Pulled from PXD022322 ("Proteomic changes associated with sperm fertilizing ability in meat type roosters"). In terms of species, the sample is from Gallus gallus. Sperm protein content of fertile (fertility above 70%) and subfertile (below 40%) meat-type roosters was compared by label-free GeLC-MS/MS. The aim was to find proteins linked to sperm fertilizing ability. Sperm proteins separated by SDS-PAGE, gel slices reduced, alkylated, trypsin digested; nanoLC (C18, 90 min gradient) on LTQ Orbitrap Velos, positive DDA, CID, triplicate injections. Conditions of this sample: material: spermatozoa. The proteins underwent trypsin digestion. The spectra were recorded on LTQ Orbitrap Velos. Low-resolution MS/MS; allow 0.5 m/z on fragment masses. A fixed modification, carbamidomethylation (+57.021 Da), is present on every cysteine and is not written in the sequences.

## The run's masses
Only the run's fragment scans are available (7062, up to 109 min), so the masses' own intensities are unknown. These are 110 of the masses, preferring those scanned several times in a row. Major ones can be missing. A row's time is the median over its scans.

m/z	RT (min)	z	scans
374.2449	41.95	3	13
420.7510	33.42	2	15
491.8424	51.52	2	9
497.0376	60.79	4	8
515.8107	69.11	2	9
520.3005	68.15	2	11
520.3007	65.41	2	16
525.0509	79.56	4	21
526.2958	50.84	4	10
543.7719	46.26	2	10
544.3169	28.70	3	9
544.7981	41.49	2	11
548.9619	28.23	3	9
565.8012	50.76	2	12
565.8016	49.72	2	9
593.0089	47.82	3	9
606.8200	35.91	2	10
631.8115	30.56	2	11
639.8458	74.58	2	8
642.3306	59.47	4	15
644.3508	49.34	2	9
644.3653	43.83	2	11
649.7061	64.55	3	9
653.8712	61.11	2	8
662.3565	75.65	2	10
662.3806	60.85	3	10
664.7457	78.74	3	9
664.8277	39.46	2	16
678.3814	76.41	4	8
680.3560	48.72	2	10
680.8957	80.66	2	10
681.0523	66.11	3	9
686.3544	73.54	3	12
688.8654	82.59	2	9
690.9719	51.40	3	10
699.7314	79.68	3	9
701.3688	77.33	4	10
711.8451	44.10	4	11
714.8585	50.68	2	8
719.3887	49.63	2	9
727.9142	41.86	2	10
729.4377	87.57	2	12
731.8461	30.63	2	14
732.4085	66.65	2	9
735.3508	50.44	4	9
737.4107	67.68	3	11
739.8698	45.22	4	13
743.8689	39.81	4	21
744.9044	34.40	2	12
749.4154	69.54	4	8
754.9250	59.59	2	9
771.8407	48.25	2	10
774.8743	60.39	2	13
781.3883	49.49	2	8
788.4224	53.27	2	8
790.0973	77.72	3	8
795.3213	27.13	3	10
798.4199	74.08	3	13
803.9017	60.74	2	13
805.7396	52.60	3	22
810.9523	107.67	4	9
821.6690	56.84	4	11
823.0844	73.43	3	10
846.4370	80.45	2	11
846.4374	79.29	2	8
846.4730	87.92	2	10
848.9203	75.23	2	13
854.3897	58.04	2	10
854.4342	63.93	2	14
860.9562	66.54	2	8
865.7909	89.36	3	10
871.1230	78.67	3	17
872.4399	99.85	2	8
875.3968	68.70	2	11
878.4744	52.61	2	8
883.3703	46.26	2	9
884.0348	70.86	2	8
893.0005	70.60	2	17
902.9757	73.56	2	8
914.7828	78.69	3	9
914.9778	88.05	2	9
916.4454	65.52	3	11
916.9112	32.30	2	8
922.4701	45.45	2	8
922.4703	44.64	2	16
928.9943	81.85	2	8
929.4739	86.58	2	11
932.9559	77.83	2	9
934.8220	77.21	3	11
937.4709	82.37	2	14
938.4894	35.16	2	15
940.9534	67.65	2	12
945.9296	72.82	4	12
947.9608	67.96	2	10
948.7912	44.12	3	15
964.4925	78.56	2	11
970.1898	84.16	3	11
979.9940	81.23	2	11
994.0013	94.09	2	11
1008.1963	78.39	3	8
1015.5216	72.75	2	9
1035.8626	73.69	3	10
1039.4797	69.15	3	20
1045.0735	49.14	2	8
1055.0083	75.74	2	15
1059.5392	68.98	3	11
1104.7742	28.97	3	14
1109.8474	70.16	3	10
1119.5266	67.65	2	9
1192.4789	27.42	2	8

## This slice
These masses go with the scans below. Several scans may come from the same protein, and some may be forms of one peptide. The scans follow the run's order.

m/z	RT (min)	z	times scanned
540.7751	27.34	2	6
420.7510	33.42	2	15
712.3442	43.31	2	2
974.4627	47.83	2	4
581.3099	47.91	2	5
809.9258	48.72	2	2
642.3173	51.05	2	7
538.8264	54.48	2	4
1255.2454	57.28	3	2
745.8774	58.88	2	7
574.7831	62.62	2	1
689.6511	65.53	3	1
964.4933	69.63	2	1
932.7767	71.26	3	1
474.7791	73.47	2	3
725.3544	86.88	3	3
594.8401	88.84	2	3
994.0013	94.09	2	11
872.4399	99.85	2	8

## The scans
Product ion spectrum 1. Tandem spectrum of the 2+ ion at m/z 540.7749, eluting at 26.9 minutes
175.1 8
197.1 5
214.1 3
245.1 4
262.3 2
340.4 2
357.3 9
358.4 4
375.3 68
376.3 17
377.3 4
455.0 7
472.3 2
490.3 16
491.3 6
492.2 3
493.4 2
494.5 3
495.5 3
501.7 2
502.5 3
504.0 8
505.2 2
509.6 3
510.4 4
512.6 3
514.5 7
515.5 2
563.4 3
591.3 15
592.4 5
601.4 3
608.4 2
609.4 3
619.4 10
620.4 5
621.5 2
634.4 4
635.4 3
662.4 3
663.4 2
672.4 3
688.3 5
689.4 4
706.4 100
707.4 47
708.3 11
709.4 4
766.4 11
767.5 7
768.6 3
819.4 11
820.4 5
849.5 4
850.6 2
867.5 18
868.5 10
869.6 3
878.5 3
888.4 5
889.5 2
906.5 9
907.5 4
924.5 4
Assignments:
ion	m/z
y1	175.1
y2	262.3
y3	375.3
y4	490.3
y5	619.4
y6	766.4
y7	867.5
b2	214.1
b5	591.3
b6	706.4
b7	819.4
b8	906.5
y3-H2O	357.3
y4-H2O	472.3
y5-H2O	601.4
y7-H2O	849.5
b2-NH3	197.1
b6-H2O	688.3
b8-H2O	888.4
a5	563.4
a8	878.5
y3 isotope	376.3
y4 isotope	491.3
b5 isotope	592.4
y5 isotope	620.4
b6 isotope	707.4
b7 isotope	820.4
y7-H2O isotope	850.6
y7 isotope	868.5
b8 isotope	907.5
Shortlist:
  GRTFEDISR (confidence 0.99)
From: Solute carrier family 2, facilitated glucose transporter member 3 (SLC2A3, P28568)

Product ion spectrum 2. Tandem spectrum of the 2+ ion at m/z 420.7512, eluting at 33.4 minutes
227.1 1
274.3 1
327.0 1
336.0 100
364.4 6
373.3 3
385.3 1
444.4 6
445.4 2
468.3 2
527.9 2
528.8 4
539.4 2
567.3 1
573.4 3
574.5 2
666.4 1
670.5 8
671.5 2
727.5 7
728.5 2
Assignments:
ion	m/z
y3	373.3
y4	444.4
y5	573.4
y6	670.5
y6++	336.0
y7	727.5
y7++	364.4
b5	468.3
b7	666.4
y4 isotope	445.4
y6 isotope	671.5
y7 isotope	728.5
Shortlist:
  LGPEAVVR (confidence 0.99)
From: Acrosin (ACR, A0A1D5NYZ9)

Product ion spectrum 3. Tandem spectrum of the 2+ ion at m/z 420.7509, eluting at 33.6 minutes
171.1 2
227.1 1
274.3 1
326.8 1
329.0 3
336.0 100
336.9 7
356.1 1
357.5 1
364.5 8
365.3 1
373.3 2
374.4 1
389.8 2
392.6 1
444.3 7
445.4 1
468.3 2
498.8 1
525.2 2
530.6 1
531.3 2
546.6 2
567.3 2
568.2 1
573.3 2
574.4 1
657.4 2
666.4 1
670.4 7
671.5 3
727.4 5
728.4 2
Same precursor as scan 2 and at about the same time. Shared peaks include scan 2's b5, y3, y4, y6, y6++, y7 and y7++.
Assignments:
ion	m/z
y3	373.3
y4	444.3
y6	670.4
y6++	336.0
y7	727.4
y7++	364.5
b5	468.3
y4 isotope	445.4
y6 isotope	671.5
y7 isotope	728.4
Shortlist:
  LGPEAVVR (confidence 0.99)
From: Acrosin (ACR, A0A1D5NYZ9)

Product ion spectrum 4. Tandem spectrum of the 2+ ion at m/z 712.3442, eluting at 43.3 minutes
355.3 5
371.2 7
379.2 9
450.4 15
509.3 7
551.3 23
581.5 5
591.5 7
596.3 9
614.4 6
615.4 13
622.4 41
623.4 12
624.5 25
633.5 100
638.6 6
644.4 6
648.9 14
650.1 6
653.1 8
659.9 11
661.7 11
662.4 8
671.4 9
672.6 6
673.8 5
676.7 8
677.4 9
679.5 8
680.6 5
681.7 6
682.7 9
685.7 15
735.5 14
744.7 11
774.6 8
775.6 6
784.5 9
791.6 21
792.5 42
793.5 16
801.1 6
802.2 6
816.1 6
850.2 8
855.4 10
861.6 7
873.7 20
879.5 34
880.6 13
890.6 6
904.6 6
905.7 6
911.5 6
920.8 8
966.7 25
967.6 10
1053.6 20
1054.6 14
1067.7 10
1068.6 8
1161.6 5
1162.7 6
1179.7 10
Assignments:
ion	m/z
y3	379.2
y4	450.4
y5	551.3
y6	622.4
y7	735.5
y8	792.5
y9	879.5
y10	966.7
y11	1053.6
y13++	633.5
b4	371.2
y8-H2O	774.6
y9-H2O	861.6
b7-H2O	614.4
b8-H2O	671.4
b9-H2O	784.5
b10-H2O	855.4
y6 isotope	623.4
y8 isotope	793.5
y9 isotope	880.6
y10 isotope	967.6
y11 isotope	1054.6
Shortlist:
  TGPDSSSGLATAGFR (confidence 0.99)
From: Tektin (MAFIP, E1C2N5)

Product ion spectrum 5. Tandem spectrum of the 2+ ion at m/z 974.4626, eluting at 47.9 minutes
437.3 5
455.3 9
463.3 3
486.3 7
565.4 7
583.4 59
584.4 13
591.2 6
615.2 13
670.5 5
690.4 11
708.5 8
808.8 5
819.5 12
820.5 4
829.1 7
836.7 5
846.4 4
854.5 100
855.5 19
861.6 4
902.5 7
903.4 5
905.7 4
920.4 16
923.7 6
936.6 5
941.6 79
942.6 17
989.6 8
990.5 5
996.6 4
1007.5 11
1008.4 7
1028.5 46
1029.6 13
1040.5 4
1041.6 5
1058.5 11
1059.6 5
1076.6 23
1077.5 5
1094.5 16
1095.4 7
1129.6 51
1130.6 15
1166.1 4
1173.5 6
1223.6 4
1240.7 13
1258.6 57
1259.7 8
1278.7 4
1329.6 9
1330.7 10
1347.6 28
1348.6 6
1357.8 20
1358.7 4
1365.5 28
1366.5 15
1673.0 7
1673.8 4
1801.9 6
Assignments:
ion	m/z
y4	486.3
y5	583.4
y8	854.5
y9	941.6
y10	1028.5
y11	1129.6
y12	1258.6
y13	1357.8
b4	463.3
b5	591.2
b6	690.4
b7	819.5
b8	920.4
b9	1007.5
b10	1094.5
b12	1278.7
b13	1365.5
b16	1673.0
b17	1801.9
y8-H2O	836.7
y9-H2O	923.7
y12-H2O	1240.7
b8-H2O	902.5
b9-H2O	989.6
b10-H2O	1076.6
b11-H2O	1173.5
b13-H2O	1347.6
y5 isotope	584.4
b7 isotope	820.5
y8 isotope	855.5
y9 isotope	942.6
b9 isotope	1008.4
y10 isotope	1029.6
b10 isotope	1095.4
y11 isotope	1130.6
y12 isotope	1259.7
y13 isotope	1358.7
b13 isotope	1366.5
b16 isotope	1673.8
Shortlist:
  GFEEQVETSSPSSPPIEK (confidence 0.99)
From: Solute carrier family 2, facilitated glucose transporter member 3 (SLC2A3, P28568)

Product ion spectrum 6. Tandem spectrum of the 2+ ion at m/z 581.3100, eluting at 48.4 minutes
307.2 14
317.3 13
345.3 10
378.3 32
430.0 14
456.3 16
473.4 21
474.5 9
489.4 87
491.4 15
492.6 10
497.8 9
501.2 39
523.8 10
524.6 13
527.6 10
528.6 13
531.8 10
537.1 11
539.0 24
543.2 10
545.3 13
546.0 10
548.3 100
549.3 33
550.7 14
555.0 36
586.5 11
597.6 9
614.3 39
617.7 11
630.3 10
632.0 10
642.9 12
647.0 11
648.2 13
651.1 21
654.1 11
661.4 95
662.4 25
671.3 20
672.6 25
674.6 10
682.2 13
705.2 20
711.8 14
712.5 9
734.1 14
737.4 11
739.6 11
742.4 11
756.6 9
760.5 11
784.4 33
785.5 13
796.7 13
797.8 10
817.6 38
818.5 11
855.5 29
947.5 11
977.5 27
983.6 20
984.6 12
Assignments:
ion	m/z
y2	307.2
y3	378.3
y4	491.4
y5	548.3
y6	661.4
y7	760.5
y8	817.6
y9	977.5
y9++	489.4
b3	345.3
b5	501.2
b6	614.3
b7	671.3
b8	784.4
b9	855.5
b10	983.6
a3	317.3
y5 isotope	549.3
y6 isotope	662.4
b8 isotope	785.5
y8 isotope	818.5
b10 isotope	984.6
Shortlist:
  LACGVIGIAKC (confidence 0.99)
From: Superoxide dismutase [Cu-Zn] (SOD1, P80566)

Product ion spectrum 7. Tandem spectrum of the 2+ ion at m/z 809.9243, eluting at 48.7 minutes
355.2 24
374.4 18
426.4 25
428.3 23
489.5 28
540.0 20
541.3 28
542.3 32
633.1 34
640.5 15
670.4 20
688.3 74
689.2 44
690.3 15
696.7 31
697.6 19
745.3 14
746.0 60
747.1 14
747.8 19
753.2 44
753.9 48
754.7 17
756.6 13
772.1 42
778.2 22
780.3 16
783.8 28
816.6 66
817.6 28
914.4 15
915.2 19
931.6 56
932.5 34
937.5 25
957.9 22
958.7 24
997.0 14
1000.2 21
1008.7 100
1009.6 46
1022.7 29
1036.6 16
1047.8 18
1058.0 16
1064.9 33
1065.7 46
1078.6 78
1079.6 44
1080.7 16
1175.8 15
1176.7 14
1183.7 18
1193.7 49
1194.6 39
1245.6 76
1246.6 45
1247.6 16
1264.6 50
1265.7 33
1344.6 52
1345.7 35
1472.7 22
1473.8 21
Assignments:
ion	m/z
y3	374.4
y4	489.5
y8	816.6
y9	931.6
y10	1078.6
y10++	540.0
y11	1193.7
y12	1264.6
y12++	633.1
b3	355.2
b4	426.4
b5	541.3
b6	688.3
b12	1245.6
b13	1344.6
b14	1472.7
b9-NH3	914.4
y6-H2O or b6-H2O	670.4
b6 isotope	689.2
y8 isotope	817.6
y9 isotope	932.5
y10 isotope	1079.6
y11 isotope	1194.6
b12 isotope	1246.6
y12 isotope	1265.7
b13 isotope	1345.7
b14 isotope	1473.8
Shortlist:
  (+42.01)-ALQADFDGAAKDVKK (confidence 0.99)
From: Acyl-CoA binding domain containing 7 (ACBD7, A0A8V0XGR1)

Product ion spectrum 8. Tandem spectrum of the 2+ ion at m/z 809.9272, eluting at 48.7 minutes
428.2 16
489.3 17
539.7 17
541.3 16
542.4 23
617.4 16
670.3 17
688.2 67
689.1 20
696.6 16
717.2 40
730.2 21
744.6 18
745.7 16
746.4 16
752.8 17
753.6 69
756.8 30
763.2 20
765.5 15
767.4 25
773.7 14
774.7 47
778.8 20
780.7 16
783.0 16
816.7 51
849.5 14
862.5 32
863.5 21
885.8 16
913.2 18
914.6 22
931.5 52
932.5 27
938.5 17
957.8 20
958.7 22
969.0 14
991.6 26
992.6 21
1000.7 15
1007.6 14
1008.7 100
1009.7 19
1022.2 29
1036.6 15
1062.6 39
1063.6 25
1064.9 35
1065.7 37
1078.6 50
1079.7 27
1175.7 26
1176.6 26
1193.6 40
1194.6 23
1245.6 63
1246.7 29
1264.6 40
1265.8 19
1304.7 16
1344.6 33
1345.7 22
The same precursor as scan 7 and at about the same time. Shared peaks include that scan's b13, y4, y8, y9, y10, y10++, y11 and y12.
Assignments:
ion	m/z
y4	489.3
y5	617.4
y8	816.7
y9	931.5
y10	1078.6
y10++	539.7
y11	1193.6
y12	1264.6
y14++	753.6
b5	541.3
b12	1245.6
b13	1344.6
b6-H2O	670.3
b6 or y6	688.2
y9 isotope	932.5
y10 isotope	1079.7
y11 isotope	1194.6
b12 isotope	1246.7
y12 isotope	1265.8
b13 isotope	1345.7
Shortlist:
  (+42.01)-ALQADFDGAAKDVKK (confidence 0.99)
From: Acyl-CoA binding domain containing 7 (ACBD7, A0A8V0XGR1)

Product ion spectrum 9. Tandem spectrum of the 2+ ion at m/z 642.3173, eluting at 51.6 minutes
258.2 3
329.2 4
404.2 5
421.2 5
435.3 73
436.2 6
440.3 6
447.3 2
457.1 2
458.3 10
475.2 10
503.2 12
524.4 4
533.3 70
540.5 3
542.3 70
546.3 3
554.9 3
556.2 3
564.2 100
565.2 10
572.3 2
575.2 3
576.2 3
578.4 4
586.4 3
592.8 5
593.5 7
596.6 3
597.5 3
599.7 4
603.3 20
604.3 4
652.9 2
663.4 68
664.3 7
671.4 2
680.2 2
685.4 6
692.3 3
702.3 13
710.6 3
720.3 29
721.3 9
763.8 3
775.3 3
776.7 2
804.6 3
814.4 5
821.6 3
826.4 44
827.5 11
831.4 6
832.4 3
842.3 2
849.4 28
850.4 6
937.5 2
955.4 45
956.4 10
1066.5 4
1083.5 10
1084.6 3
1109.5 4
Assignments:
ion	m/z
y3	435.3
y4	564.2
y5	663.4
y6	826.4
y7	955.4
y8	1083.5
y8++	542.3
b3	329.2
b4	458.3
b6	720.3
b7	849.4
b9	1109.5
y4-H2O	546.3
y7-H2O	937.5
y8-NH3	1066.5
y8-H2O++	533.3
b4-H2O	440.3
b5-H2O	603.3
b6-H2O	702.3
b7-H2O	831.4
a6	692.3
y3 isotope	436.2
y4 isotope	565.2
y5 isotope	664.3
b6 isotope	721.3
y6 isotope	827.5
b7 isotope	850.4
y7 isotope	956.4
y8 isotope	1084.6
Shortlist:
  SLQEYVEPYR (confidence 0.99)
From: Acrosin (ACR, A0A1D5NYZ9)

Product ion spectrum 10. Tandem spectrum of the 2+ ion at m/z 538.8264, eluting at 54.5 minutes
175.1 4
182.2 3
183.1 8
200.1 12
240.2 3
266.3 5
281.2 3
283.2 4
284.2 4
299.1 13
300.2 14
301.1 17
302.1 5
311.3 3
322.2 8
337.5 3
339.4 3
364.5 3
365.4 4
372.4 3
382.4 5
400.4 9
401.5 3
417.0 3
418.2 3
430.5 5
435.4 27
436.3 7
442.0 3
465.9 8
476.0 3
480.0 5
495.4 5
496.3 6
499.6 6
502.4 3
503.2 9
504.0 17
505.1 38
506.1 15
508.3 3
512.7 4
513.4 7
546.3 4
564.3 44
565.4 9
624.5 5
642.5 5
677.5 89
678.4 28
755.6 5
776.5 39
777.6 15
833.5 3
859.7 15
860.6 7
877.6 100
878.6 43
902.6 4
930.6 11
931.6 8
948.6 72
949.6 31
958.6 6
Assignments:
ion	m/z
y1	175.1
y2	322.2
y3	435.4
y4	564.3
y5	677.5
y5++	339.4
y6	776.5
y7	877.6
y8	948.6
b2	200.1
b3	301.1
b4	400.4
b5	513.4
b6	642.5
b7	755.6
b8	902.6
y4-H2O	546.3
y8-H2O	930.6
y8-H2O++	465.9
b2-H2O	182.2
b3-H2O	283.2
b5-H2O	495.4
b5-NH3	496.3
b6-H2O	624.5
b4 isotope	401.5
y3 isotope	436.3
y4 isotope	565.4
y5 isotope	678.4
y6 isotope	777.6
y7 isotope	878.6
y8 isotope	949.6
Shortlist:
  KATVLELFR (confidence 0.99)
From: Solute carrier family 2, facilitated glucose transporter member 3 (SLC2A3, P28568)

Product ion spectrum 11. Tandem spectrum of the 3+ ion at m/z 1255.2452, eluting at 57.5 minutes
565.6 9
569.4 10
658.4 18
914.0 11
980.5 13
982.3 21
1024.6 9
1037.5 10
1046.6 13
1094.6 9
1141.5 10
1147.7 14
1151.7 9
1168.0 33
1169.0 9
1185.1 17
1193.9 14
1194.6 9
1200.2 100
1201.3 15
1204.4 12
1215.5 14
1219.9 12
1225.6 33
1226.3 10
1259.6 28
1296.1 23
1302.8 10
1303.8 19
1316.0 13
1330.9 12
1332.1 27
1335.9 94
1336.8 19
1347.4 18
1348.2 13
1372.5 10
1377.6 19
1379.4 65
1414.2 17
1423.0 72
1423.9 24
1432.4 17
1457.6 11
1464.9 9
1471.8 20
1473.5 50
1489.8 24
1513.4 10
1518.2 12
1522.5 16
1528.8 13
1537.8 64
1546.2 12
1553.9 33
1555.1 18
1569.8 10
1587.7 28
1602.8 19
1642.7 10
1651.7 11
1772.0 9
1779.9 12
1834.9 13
Assignments:
ion	m/z
y6	658.4
y12	1377.6
y16	1834.9
y17++	982.3
y18++	1046.6
y20++	1151.7
y21++	1200.2
y24++	1335.9
y25++	1379.4
y26++	1423.0
y27++	1473.5
y28++	1537.8
y29++	1587.7
b24++	1332.1
b28++	1553.9
b33+++	1225.6
b22-H2O++	1185.1
Shortlist:
  GFEEQVETSSPSSPPIEKNPM(+15.99)VEM(+15.99)NSIEPDKEVA (confidence 0.99)
From: Solute carrier family 2, facilitated glucose transporter member 3 (SLC2A3, P28568)

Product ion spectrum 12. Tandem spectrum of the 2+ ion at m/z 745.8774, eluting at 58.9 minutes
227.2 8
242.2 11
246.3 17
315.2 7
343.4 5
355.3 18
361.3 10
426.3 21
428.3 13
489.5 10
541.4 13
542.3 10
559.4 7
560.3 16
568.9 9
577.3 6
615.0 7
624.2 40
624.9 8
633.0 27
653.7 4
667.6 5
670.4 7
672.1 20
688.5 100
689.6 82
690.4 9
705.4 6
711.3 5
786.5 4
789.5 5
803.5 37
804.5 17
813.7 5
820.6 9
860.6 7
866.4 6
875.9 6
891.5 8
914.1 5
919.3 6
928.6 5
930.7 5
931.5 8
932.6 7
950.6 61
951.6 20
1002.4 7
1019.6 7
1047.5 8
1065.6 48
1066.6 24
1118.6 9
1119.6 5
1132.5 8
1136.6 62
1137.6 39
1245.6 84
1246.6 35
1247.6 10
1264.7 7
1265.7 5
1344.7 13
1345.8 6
Against scan 7, this peptide measures about 128.09 Da lighter. The peaks in common include scan 7's b3, b4, b5, b12 and b13. Moved by the same mass: scan 7's y3 to 246.3 (y2 here), y4 to 361.3 (y3 here), y8 to 688.5 (y7 here), y9 to 803.5 (y8 here), y10 to 950.6 (y9 here).
Assignments:
ion	m/z
y2	246.3
y3	361.3
y4	489.5
y5	560.3
y7	688.5
y8	803.5
y9	950.6
y10	1065.6
y11	1136.6
y11++	568.9
y12	1264.7
y12++	633.0
b2	227.2
b3	355.3
b4	426.3
b5	541.4
b8	860.6
b9	931.5
b10	1002.4
b12	1245.6
b13	1344.7
y3-H2O	343.4
y10-H2O	1047.5
y11-H2O	1118.6
y8 isotope	804.5
y9 isotope	951.6
y10 isotope	1066.6
y11 isotope	1137.6
b12 isotope	1246.6
y12 isotope	1265.7
b13 isotope	1345.8
Shortlist:
  (+42.01)-ALQADFDGAAKDVK (confidence 0.99)
From: Acyl-CoA binding domain containing 7 (ACBD7, A0A8V0XGR1)

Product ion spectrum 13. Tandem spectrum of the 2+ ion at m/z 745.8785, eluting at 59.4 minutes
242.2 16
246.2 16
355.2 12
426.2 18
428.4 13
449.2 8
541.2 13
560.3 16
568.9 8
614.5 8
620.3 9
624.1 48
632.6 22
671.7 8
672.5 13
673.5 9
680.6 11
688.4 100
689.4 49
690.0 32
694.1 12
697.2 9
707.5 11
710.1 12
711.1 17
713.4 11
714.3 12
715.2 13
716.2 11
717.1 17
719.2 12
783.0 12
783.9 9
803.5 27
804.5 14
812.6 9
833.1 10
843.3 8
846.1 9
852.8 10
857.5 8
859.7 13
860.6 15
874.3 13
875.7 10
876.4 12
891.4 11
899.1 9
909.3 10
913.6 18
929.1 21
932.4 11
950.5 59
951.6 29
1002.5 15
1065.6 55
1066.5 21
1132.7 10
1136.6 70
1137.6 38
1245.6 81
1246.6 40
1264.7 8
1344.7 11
The same precursor as scan 12. The peaks in common include scan 12's y5, y7, y8, y9, y10, y11, y11++ and y12.
Assignments:
ion	m/z
y2	246.2
y5	560.3
y7	688.4
y8	803.5
y9	950.5
y10	1065.6
y11	1136.6
y11++	568.9
y12	1264.7
b3	355.2
b4	426.2
b5	541.2
b10	1002.5
b12	1245.6
b13	1344.7
y7 isotope	689.4
y8 isotope	804.5
y9 isotope	951.6
y10 isotope	1066.5
y11 isotope	1137.6
b12 isotope	1246.6
Shortlist:
  (+42.01)-ALQADFDGAAKDVK (confidence 0.99)
From: Acyl-CoA binding domain containing 7 (ACBD7, A0A8V0XGR1)

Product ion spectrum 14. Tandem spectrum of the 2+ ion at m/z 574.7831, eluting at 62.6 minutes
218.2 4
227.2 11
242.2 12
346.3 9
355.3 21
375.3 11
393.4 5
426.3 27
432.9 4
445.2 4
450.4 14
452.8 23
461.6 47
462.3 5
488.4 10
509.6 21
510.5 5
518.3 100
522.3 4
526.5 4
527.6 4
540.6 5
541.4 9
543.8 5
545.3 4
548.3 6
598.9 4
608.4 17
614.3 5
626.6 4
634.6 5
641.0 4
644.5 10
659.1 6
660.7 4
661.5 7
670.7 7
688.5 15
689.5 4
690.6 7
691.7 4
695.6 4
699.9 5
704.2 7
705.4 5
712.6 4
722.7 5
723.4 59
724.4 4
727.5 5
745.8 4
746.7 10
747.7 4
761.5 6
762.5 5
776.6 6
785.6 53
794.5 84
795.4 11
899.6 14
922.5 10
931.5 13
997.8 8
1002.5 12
Against scan 12, this peptide measures about 342.19 Da lighter. Shared peaks include scan 12's b2, b3, b4, b5, b9 and b10. Shifted by that mass: scan 12's y5 to 218.2 (y2 here), y7 to 346.3 (y4 here), y9 to 608.4 (y6 here), y10 to 723.4 (y7 here), y11 to 794.5 (y8 here).
Assignments:
ion	m/z
y2	218.2
y4	346.3
y6	608.4
y7	723.4
y8	794.5
y9	922.5
y9++	461.6
y10++	518.3
b2	227.2
b3	355.3
b4	426.3
b5	541.4
b6	688.5
b9	931.5
b10	1002.5
y9-H2O++	452.8
b6 isotope	689.5
y7 isotope	724.4
y8 isotope	795.4
Shortlist:
  (+42.01)-ALQADFDGAAK (confidence 0.99)
From: Acyl-CoA binding domain containing 7 (ACBD7, A0A8V0XGR1)

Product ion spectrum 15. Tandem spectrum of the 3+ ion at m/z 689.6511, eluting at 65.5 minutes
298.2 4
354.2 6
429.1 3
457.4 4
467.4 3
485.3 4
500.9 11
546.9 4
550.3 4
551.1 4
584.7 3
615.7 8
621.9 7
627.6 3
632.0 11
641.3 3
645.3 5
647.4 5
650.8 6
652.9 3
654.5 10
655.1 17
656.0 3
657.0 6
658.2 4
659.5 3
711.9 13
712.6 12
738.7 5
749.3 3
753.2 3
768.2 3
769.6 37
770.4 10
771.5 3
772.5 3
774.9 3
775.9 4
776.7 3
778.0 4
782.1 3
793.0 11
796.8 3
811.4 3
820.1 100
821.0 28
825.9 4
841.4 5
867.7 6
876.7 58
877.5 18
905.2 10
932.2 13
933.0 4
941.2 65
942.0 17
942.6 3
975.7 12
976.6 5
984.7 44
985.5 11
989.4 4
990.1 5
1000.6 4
Assignments:
ion	m/z
y9	1000.6
y9++	500.9
y10++	550.3
y11++	632.0
y12++	711.9
y13++	769.6
y14++	820.1
y15++	876.7
y16++	941.2
y17++	984.7
b4	429.1
b6	645.3
y16-H2O++	932.2
y17-H2O++	975.7
Shortlist:
  VSELTDCYVSGWGHMGLR (confidence 0.99)
From: Acrosin (ACR, A0A1D5NYZ9)

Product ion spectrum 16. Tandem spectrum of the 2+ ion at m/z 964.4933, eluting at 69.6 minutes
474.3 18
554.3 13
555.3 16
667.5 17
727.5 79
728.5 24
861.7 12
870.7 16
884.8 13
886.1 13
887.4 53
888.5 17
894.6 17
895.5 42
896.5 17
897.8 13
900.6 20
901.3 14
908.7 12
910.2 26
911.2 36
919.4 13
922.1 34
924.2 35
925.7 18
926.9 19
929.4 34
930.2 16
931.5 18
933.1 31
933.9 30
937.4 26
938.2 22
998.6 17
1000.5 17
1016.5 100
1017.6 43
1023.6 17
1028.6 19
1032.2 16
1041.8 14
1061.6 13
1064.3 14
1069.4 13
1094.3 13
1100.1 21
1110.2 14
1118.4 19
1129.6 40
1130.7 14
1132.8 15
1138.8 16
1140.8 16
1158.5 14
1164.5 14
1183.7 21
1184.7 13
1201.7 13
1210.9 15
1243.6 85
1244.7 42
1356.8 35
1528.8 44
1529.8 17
Assignments:
ion	m/z
y4	474.3
y7	727.5
y8	887.4
y9	1016.5
y10	1129.6
y11	1243.6
y12	1356.8
y14	1528.8
y17++	900.6
b11	1201.7
b6-H2O	554.3
b10-H2O	1023.6
b11-H2O	1183.7
b6-NH3 or y5-H2O	555.3
y7 isotope	728.5
y8 isotope	888.5
y9 isotope	1017.6
y10 isotope	1130.7
b11-H2O isotope	1184.7
y11 isotope	1244.7
y14 isotope	1529.8
Shortlist:
  QATVGDINIECPGVLDVK (confidence 0.99)
From: Acyl-CoA binding domain containing 7 (ACBD7, A0A8V0XGR1)

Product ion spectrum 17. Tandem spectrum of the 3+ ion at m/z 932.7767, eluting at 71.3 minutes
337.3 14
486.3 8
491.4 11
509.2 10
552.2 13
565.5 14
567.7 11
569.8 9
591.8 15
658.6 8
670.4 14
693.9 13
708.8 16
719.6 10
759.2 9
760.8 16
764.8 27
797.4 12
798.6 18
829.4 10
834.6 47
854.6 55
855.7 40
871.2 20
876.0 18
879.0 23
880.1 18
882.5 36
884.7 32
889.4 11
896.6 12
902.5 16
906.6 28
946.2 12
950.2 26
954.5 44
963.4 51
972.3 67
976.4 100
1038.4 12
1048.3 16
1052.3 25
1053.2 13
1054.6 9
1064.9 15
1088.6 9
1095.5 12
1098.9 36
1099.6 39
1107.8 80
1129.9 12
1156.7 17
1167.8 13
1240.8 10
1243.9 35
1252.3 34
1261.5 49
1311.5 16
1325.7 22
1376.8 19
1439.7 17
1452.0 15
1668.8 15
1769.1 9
Compared with scan 5, this peptide measures about 848.40 Da heavier. The peaks in common include that scan's y4 and y8. Moved by the same mass: scan 5's b4 to 1311.5 (b11 here), b5 to 1439.7 (b12 here).
Assignments:
ion	m/z
y4	486.3
y6	670.4
y8	854.6
y17++	946.2
b8	906.6
b10++	591.8
b11	1311.5
b12	1439.7
b14++	834.6
b15++	884.7
b17++	972.3
b20++	1107.8
b23++	1261.5
b24++	1325.7
b8-NH3	889.4
b13-H2O++	760.8
b15-H2O++	876.0
b23-H2O++	1252.3
y11++ or y5-H2O	565.5
b17-H2O++ or b17-NH3++	963.4
Shortlist:
  TFEDISRGFEEQVETSSPSSPPIEK (confidence 0.99)
From: Solute carrier family 2, facilitated glucose transporter member 3 (SLC2A3, P28568)

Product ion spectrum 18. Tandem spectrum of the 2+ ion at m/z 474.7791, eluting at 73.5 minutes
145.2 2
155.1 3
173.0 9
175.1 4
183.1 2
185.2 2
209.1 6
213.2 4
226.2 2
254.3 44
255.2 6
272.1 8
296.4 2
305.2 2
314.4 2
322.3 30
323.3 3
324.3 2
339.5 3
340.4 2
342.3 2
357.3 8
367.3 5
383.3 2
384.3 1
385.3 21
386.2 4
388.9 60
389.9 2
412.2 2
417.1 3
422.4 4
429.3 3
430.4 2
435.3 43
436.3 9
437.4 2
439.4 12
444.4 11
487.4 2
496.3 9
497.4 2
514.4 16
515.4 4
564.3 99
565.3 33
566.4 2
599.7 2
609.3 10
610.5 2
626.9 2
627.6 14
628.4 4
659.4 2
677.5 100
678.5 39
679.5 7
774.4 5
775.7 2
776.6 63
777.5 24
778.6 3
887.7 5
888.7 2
Compared with scan 10, the neutral mass is about 128.09 Da lighter. Recurring here: scan 10's y1, y2, y3, y4, y5 and y6. Moved by the same mass: scan 10's b3 to 173.0 (b2 here), b4 to 272.1 (b3 here), b5 to 385.3 (b4 here), b6 to 514.4 (b5 here), b7 to 627.6 (b6 here).
Assignments:
ion	m/z
y1	175.1
y2	322.3
y3	435.3
y4	564.3
y5	677.5
y6	776.6
y6++	388.9
y7++	439.4
b2	173.0
b3	272.1
b4	385.3
b5	514.4
b6	627.6
b7	774.4
y2-NH3	305.2
b2-H2O	155.1
b3-H2O	254.3
b4-H2O	367.3
b5-H2O	496.3
b6-H2O	609.3
a2	145.2
a4	357.3
b4 isotope	386.2
y3 isotope	436.3
b5-H2O isotope	497.4
b5 isotope	515.4
y4 isotope	565.3
b6-H2O isotope	610.5
b6 isotope	628.4
y5 isotope	678.5
y6 isotope	777.5
Shortlist:
  ATVLELFR (confidence 0.99)
From: Solute carrier family 2, facilitated glucose transporter member 3 (SLC2A3, P28568)

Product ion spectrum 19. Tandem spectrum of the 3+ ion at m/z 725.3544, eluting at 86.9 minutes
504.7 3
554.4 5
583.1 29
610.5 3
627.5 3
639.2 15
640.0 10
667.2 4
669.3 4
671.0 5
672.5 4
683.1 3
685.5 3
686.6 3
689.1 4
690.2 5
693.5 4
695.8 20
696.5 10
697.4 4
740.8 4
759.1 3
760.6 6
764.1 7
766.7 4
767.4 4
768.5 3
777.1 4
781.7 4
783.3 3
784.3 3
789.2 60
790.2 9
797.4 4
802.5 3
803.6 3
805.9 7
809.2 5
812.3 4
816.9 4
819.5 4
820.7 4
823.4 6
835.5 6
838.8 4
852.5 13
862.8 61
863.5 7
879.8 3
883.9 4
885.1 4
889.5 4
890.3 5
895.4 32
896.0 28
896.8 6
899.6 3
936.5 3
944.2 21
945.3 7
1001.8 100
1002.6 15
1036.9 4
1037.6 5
Assignments:
ion	m/z
y11++	583.1
y12++	639.2
y13++	695.8
y14++	789.2
y15++	862.8
y16++	944.2
y17++	1001.8
Shortlist:
  TADYFWLIGVTSWGKGCGR (confidence 0.99)
From: Acrosin (ACR, A0A1D5NYZ9)

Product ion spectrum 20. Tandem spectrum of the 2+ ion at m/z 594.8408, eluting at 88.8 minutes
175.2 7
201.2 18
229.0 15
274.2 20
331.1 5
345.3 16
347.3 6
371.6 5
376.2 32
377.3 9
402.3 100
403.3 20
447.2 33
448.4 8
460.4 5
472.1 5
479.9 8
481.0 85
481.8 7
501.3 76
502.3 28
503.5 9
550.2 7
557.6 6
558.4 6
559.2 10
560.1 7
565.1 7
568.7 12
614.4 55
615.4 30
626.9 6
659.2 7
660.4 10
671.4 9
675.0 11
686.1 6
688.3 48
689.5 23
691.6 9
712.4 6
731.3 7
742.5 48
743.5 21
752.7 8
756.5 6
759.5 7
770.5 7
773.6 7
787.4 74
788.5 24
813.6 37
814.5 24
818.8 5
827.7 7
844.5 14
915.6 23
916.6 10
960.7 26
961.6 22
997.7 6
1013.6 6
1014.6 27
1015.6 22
Assignments:
ion	m/z
y1	175.2
y2	274.2
y3	345.3
y4	402.3
y5	501.3
y6	614.4
y7	742.5
y8	813.6
y9	960.7
y9++	481.0
b2	229.0
b3	376.2
b4	447.2
b6	688.3
b7	787.4
b8	844.5
b9	915.6
b10	1014.6
b6-NH3	671.4
b7-NH3	770.5
b10-NH3	997.7
a2	201.2
a6	660.4
a7	759.5
b3 isotope	377.3
y4 isotope	403.3
b4 isotope	448.4
y5 isotope	502.3
b6 isotope	689.5
y7 isotope	743.5
b7 isotope	788.5
y8 isotope	814.5
b9 isotope	916.6
Shortlist:
  DIFAQIVGAVR (confidence 0.99)
From: Testis-specific serine/threonine-protein kinase 6 (TSSK6, A0A8V0YTI1)

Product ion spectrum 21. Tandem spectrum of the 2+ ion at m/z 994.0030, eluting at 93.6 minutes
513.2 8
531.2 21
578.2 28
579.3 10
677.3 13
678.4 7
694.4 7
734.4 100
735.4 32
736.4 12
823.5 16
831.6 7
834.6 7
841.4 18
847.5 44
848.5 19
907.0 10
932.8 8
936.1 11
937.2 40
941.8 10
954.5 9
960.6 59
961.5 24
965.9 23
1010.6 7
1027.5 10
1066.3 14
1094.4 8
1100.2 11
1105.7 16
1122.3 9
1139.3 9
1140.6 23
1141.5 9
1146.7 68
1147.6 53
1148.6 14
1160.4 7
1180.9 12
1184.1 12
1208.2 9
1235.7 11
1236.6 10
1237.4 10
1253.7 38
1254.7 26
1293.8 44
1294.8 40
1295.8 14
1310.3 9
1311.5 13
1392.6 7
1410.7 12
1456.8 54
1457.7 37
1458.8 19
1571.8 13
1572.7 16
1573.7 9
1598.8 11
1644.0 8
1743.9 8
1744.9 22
Assignments:
ion	m/z
y5	578.2
y7	734.4
y8	847.5
y9	960.6
y10	1146.7
y11	1293.8
y12	1456.8
y13	1571.8
y15	1743.9
b5	531.2
b6	694.4
b7	841.4
b8	1027.5
b9	1140.6
b10	1253.7
b5-H2O	513.2
b7-H2O	823.5
b8-NH3	1010.6
b10-H2O	1235.7
b12-NH3	1392.6
y6 or b6-NH3	677.3
y5 isotope	579.3
y7 isotope	735.4
y8 isotope	848.5
y9 isotope	961.5
b9 isotope	1141.5
y10 isotope	1147.6
b10 isotope	1254.7
y11 isotope	1294.8
y12 isotope	1457.7
Shortlist:
  DKTADYFWLIGVTSWGK (confidence 0.99)
From: Acrosin (ACR, A0A1D5NYZ9)

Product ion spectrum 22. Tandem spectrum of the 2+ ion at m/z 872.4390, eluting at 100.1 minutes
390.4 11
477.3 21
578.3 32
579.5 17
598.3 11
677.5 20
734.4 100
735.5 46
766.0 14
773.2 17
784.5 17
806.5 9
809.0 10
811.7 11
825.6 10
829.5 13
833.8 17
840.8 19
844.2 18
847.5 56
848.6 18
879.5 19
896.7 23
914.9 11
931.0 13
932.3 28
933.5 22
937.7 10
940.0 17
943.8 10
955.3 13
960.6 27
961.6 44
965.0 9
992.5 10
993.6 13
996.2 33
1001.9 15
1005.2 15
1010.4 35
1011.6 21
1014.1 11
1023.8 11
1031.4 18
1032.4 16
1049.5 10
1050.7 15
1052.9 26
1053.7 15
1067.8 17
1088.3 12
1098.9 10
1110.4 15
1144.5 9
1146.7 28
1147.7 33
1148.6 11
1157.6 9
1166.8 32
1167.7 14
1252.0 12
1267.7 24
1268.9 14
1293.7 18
Against scan 21, the neutral mass is about 243.13 Da lighter. Shared peaks include that scan's y5, y7, y8, y9, y10 and y11. Moved by the same mass: that scan's b7 to 598.3 (b5 here), b8 to 784.5 (b6 here), b10 to 1010.4 (b8 here).
Assignments:
ion	m/z
y3	390.4
y4	477.3
y5	578.3
y7	734.4
y8	847.5
y9	960.6
y10	1146.7
y11	1293.7
b5	598.3
b6	784.5
b8	1010.4
b10	1166.8
b11	1267.7
b7-H2O	879.5
b8-H2O	992.5
b9-H2O	1049.5
y7 isotope	735.5
y8 isotope	848.6
b10 isotope	1167.7
b11 isotope	1268.9
Shortlist:
  TADYFWLIGVTSWGK (confidence 0.99)
From: Acrosin (ACR, A0A1D5NYZ9)

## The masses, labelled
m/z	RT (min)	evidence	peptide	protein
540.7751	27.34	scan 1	GRTFEDISR	SLC2A3
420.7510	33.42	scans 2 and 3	LGPEAVVR	ACR
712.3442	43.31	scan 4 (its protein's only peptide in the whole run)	TGPDSSSGLATAGFR	MAFIP (rests on one peptide)
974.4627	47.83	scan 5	GFEEQVETSSPSSPPIEK	SLC2A3
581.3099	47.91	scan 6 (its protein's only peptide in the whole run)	LACGVIGIAKC	SOD1 (rests on one peptide)
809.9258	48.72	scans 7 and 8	(+42.01)-ALQADFDGAAKDVKK	ACBD7
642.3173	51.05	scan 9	SLQEYVEPYR	ACR
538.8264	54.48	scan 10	KATVLELFR	SLC2A3
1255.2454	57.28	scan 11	GFEEQVETSSPSSPPIEKNPM(+15.99)VEM(+15.99)NSIEPDKEVA	SLC2A3
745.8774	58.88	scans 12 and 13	(+42.01)-ALQADFDGAAKDVK	ACBD7
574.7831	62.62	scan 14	(+42.01)-ALQADFDGAAK	ACBD7
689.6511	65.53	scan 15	VSELTDCYVSGWGHMGLR	ACR
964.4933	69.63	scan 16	QATVGDINIECPGVLDVK	ACBD7
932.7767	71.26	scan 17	TFEDISRGFEEQVETSSPSSPPIEK	SLC2A3
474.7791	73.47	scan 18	ATVLELFR	SLC2A3
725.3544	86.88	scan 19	TADYFWLIGVTSWGKGCGR	ACR
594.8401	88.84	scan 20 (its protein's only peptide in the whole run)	DIFAQIVGAVR	TSSK6 (rests on one peptide)
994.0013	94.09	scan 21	DKTADYFWLIGVTSWGK	ACR
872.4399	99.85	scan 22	TADYFWLIGVTSWGK	ACR

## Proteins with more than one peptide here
- Scans 1, 5, 10, 11, 17 and 18: 6 peptides of Solute carrier family 2, facilitated glucose transporter member 3 (SLC2A3, P28568). These scans cover residues 255-263 and 454-496 of its 496 residues.
- Scans 2, 3, 9, 15, 19, 21 and 22: 6 peptides of Acrosin (ACR, A0A1D5NYZ9). These scans cover residues 117-124, 171-198 and 252-272 of its 354 residues.
- Scans 7, 8, 12, 13, 14 and 16: 4 peptides of Acyl-CoA binding domain containing 7 (ACBD7, A0A8V0XGR1). These scans cover residues 2-16 and 35-52 of its 85 residues.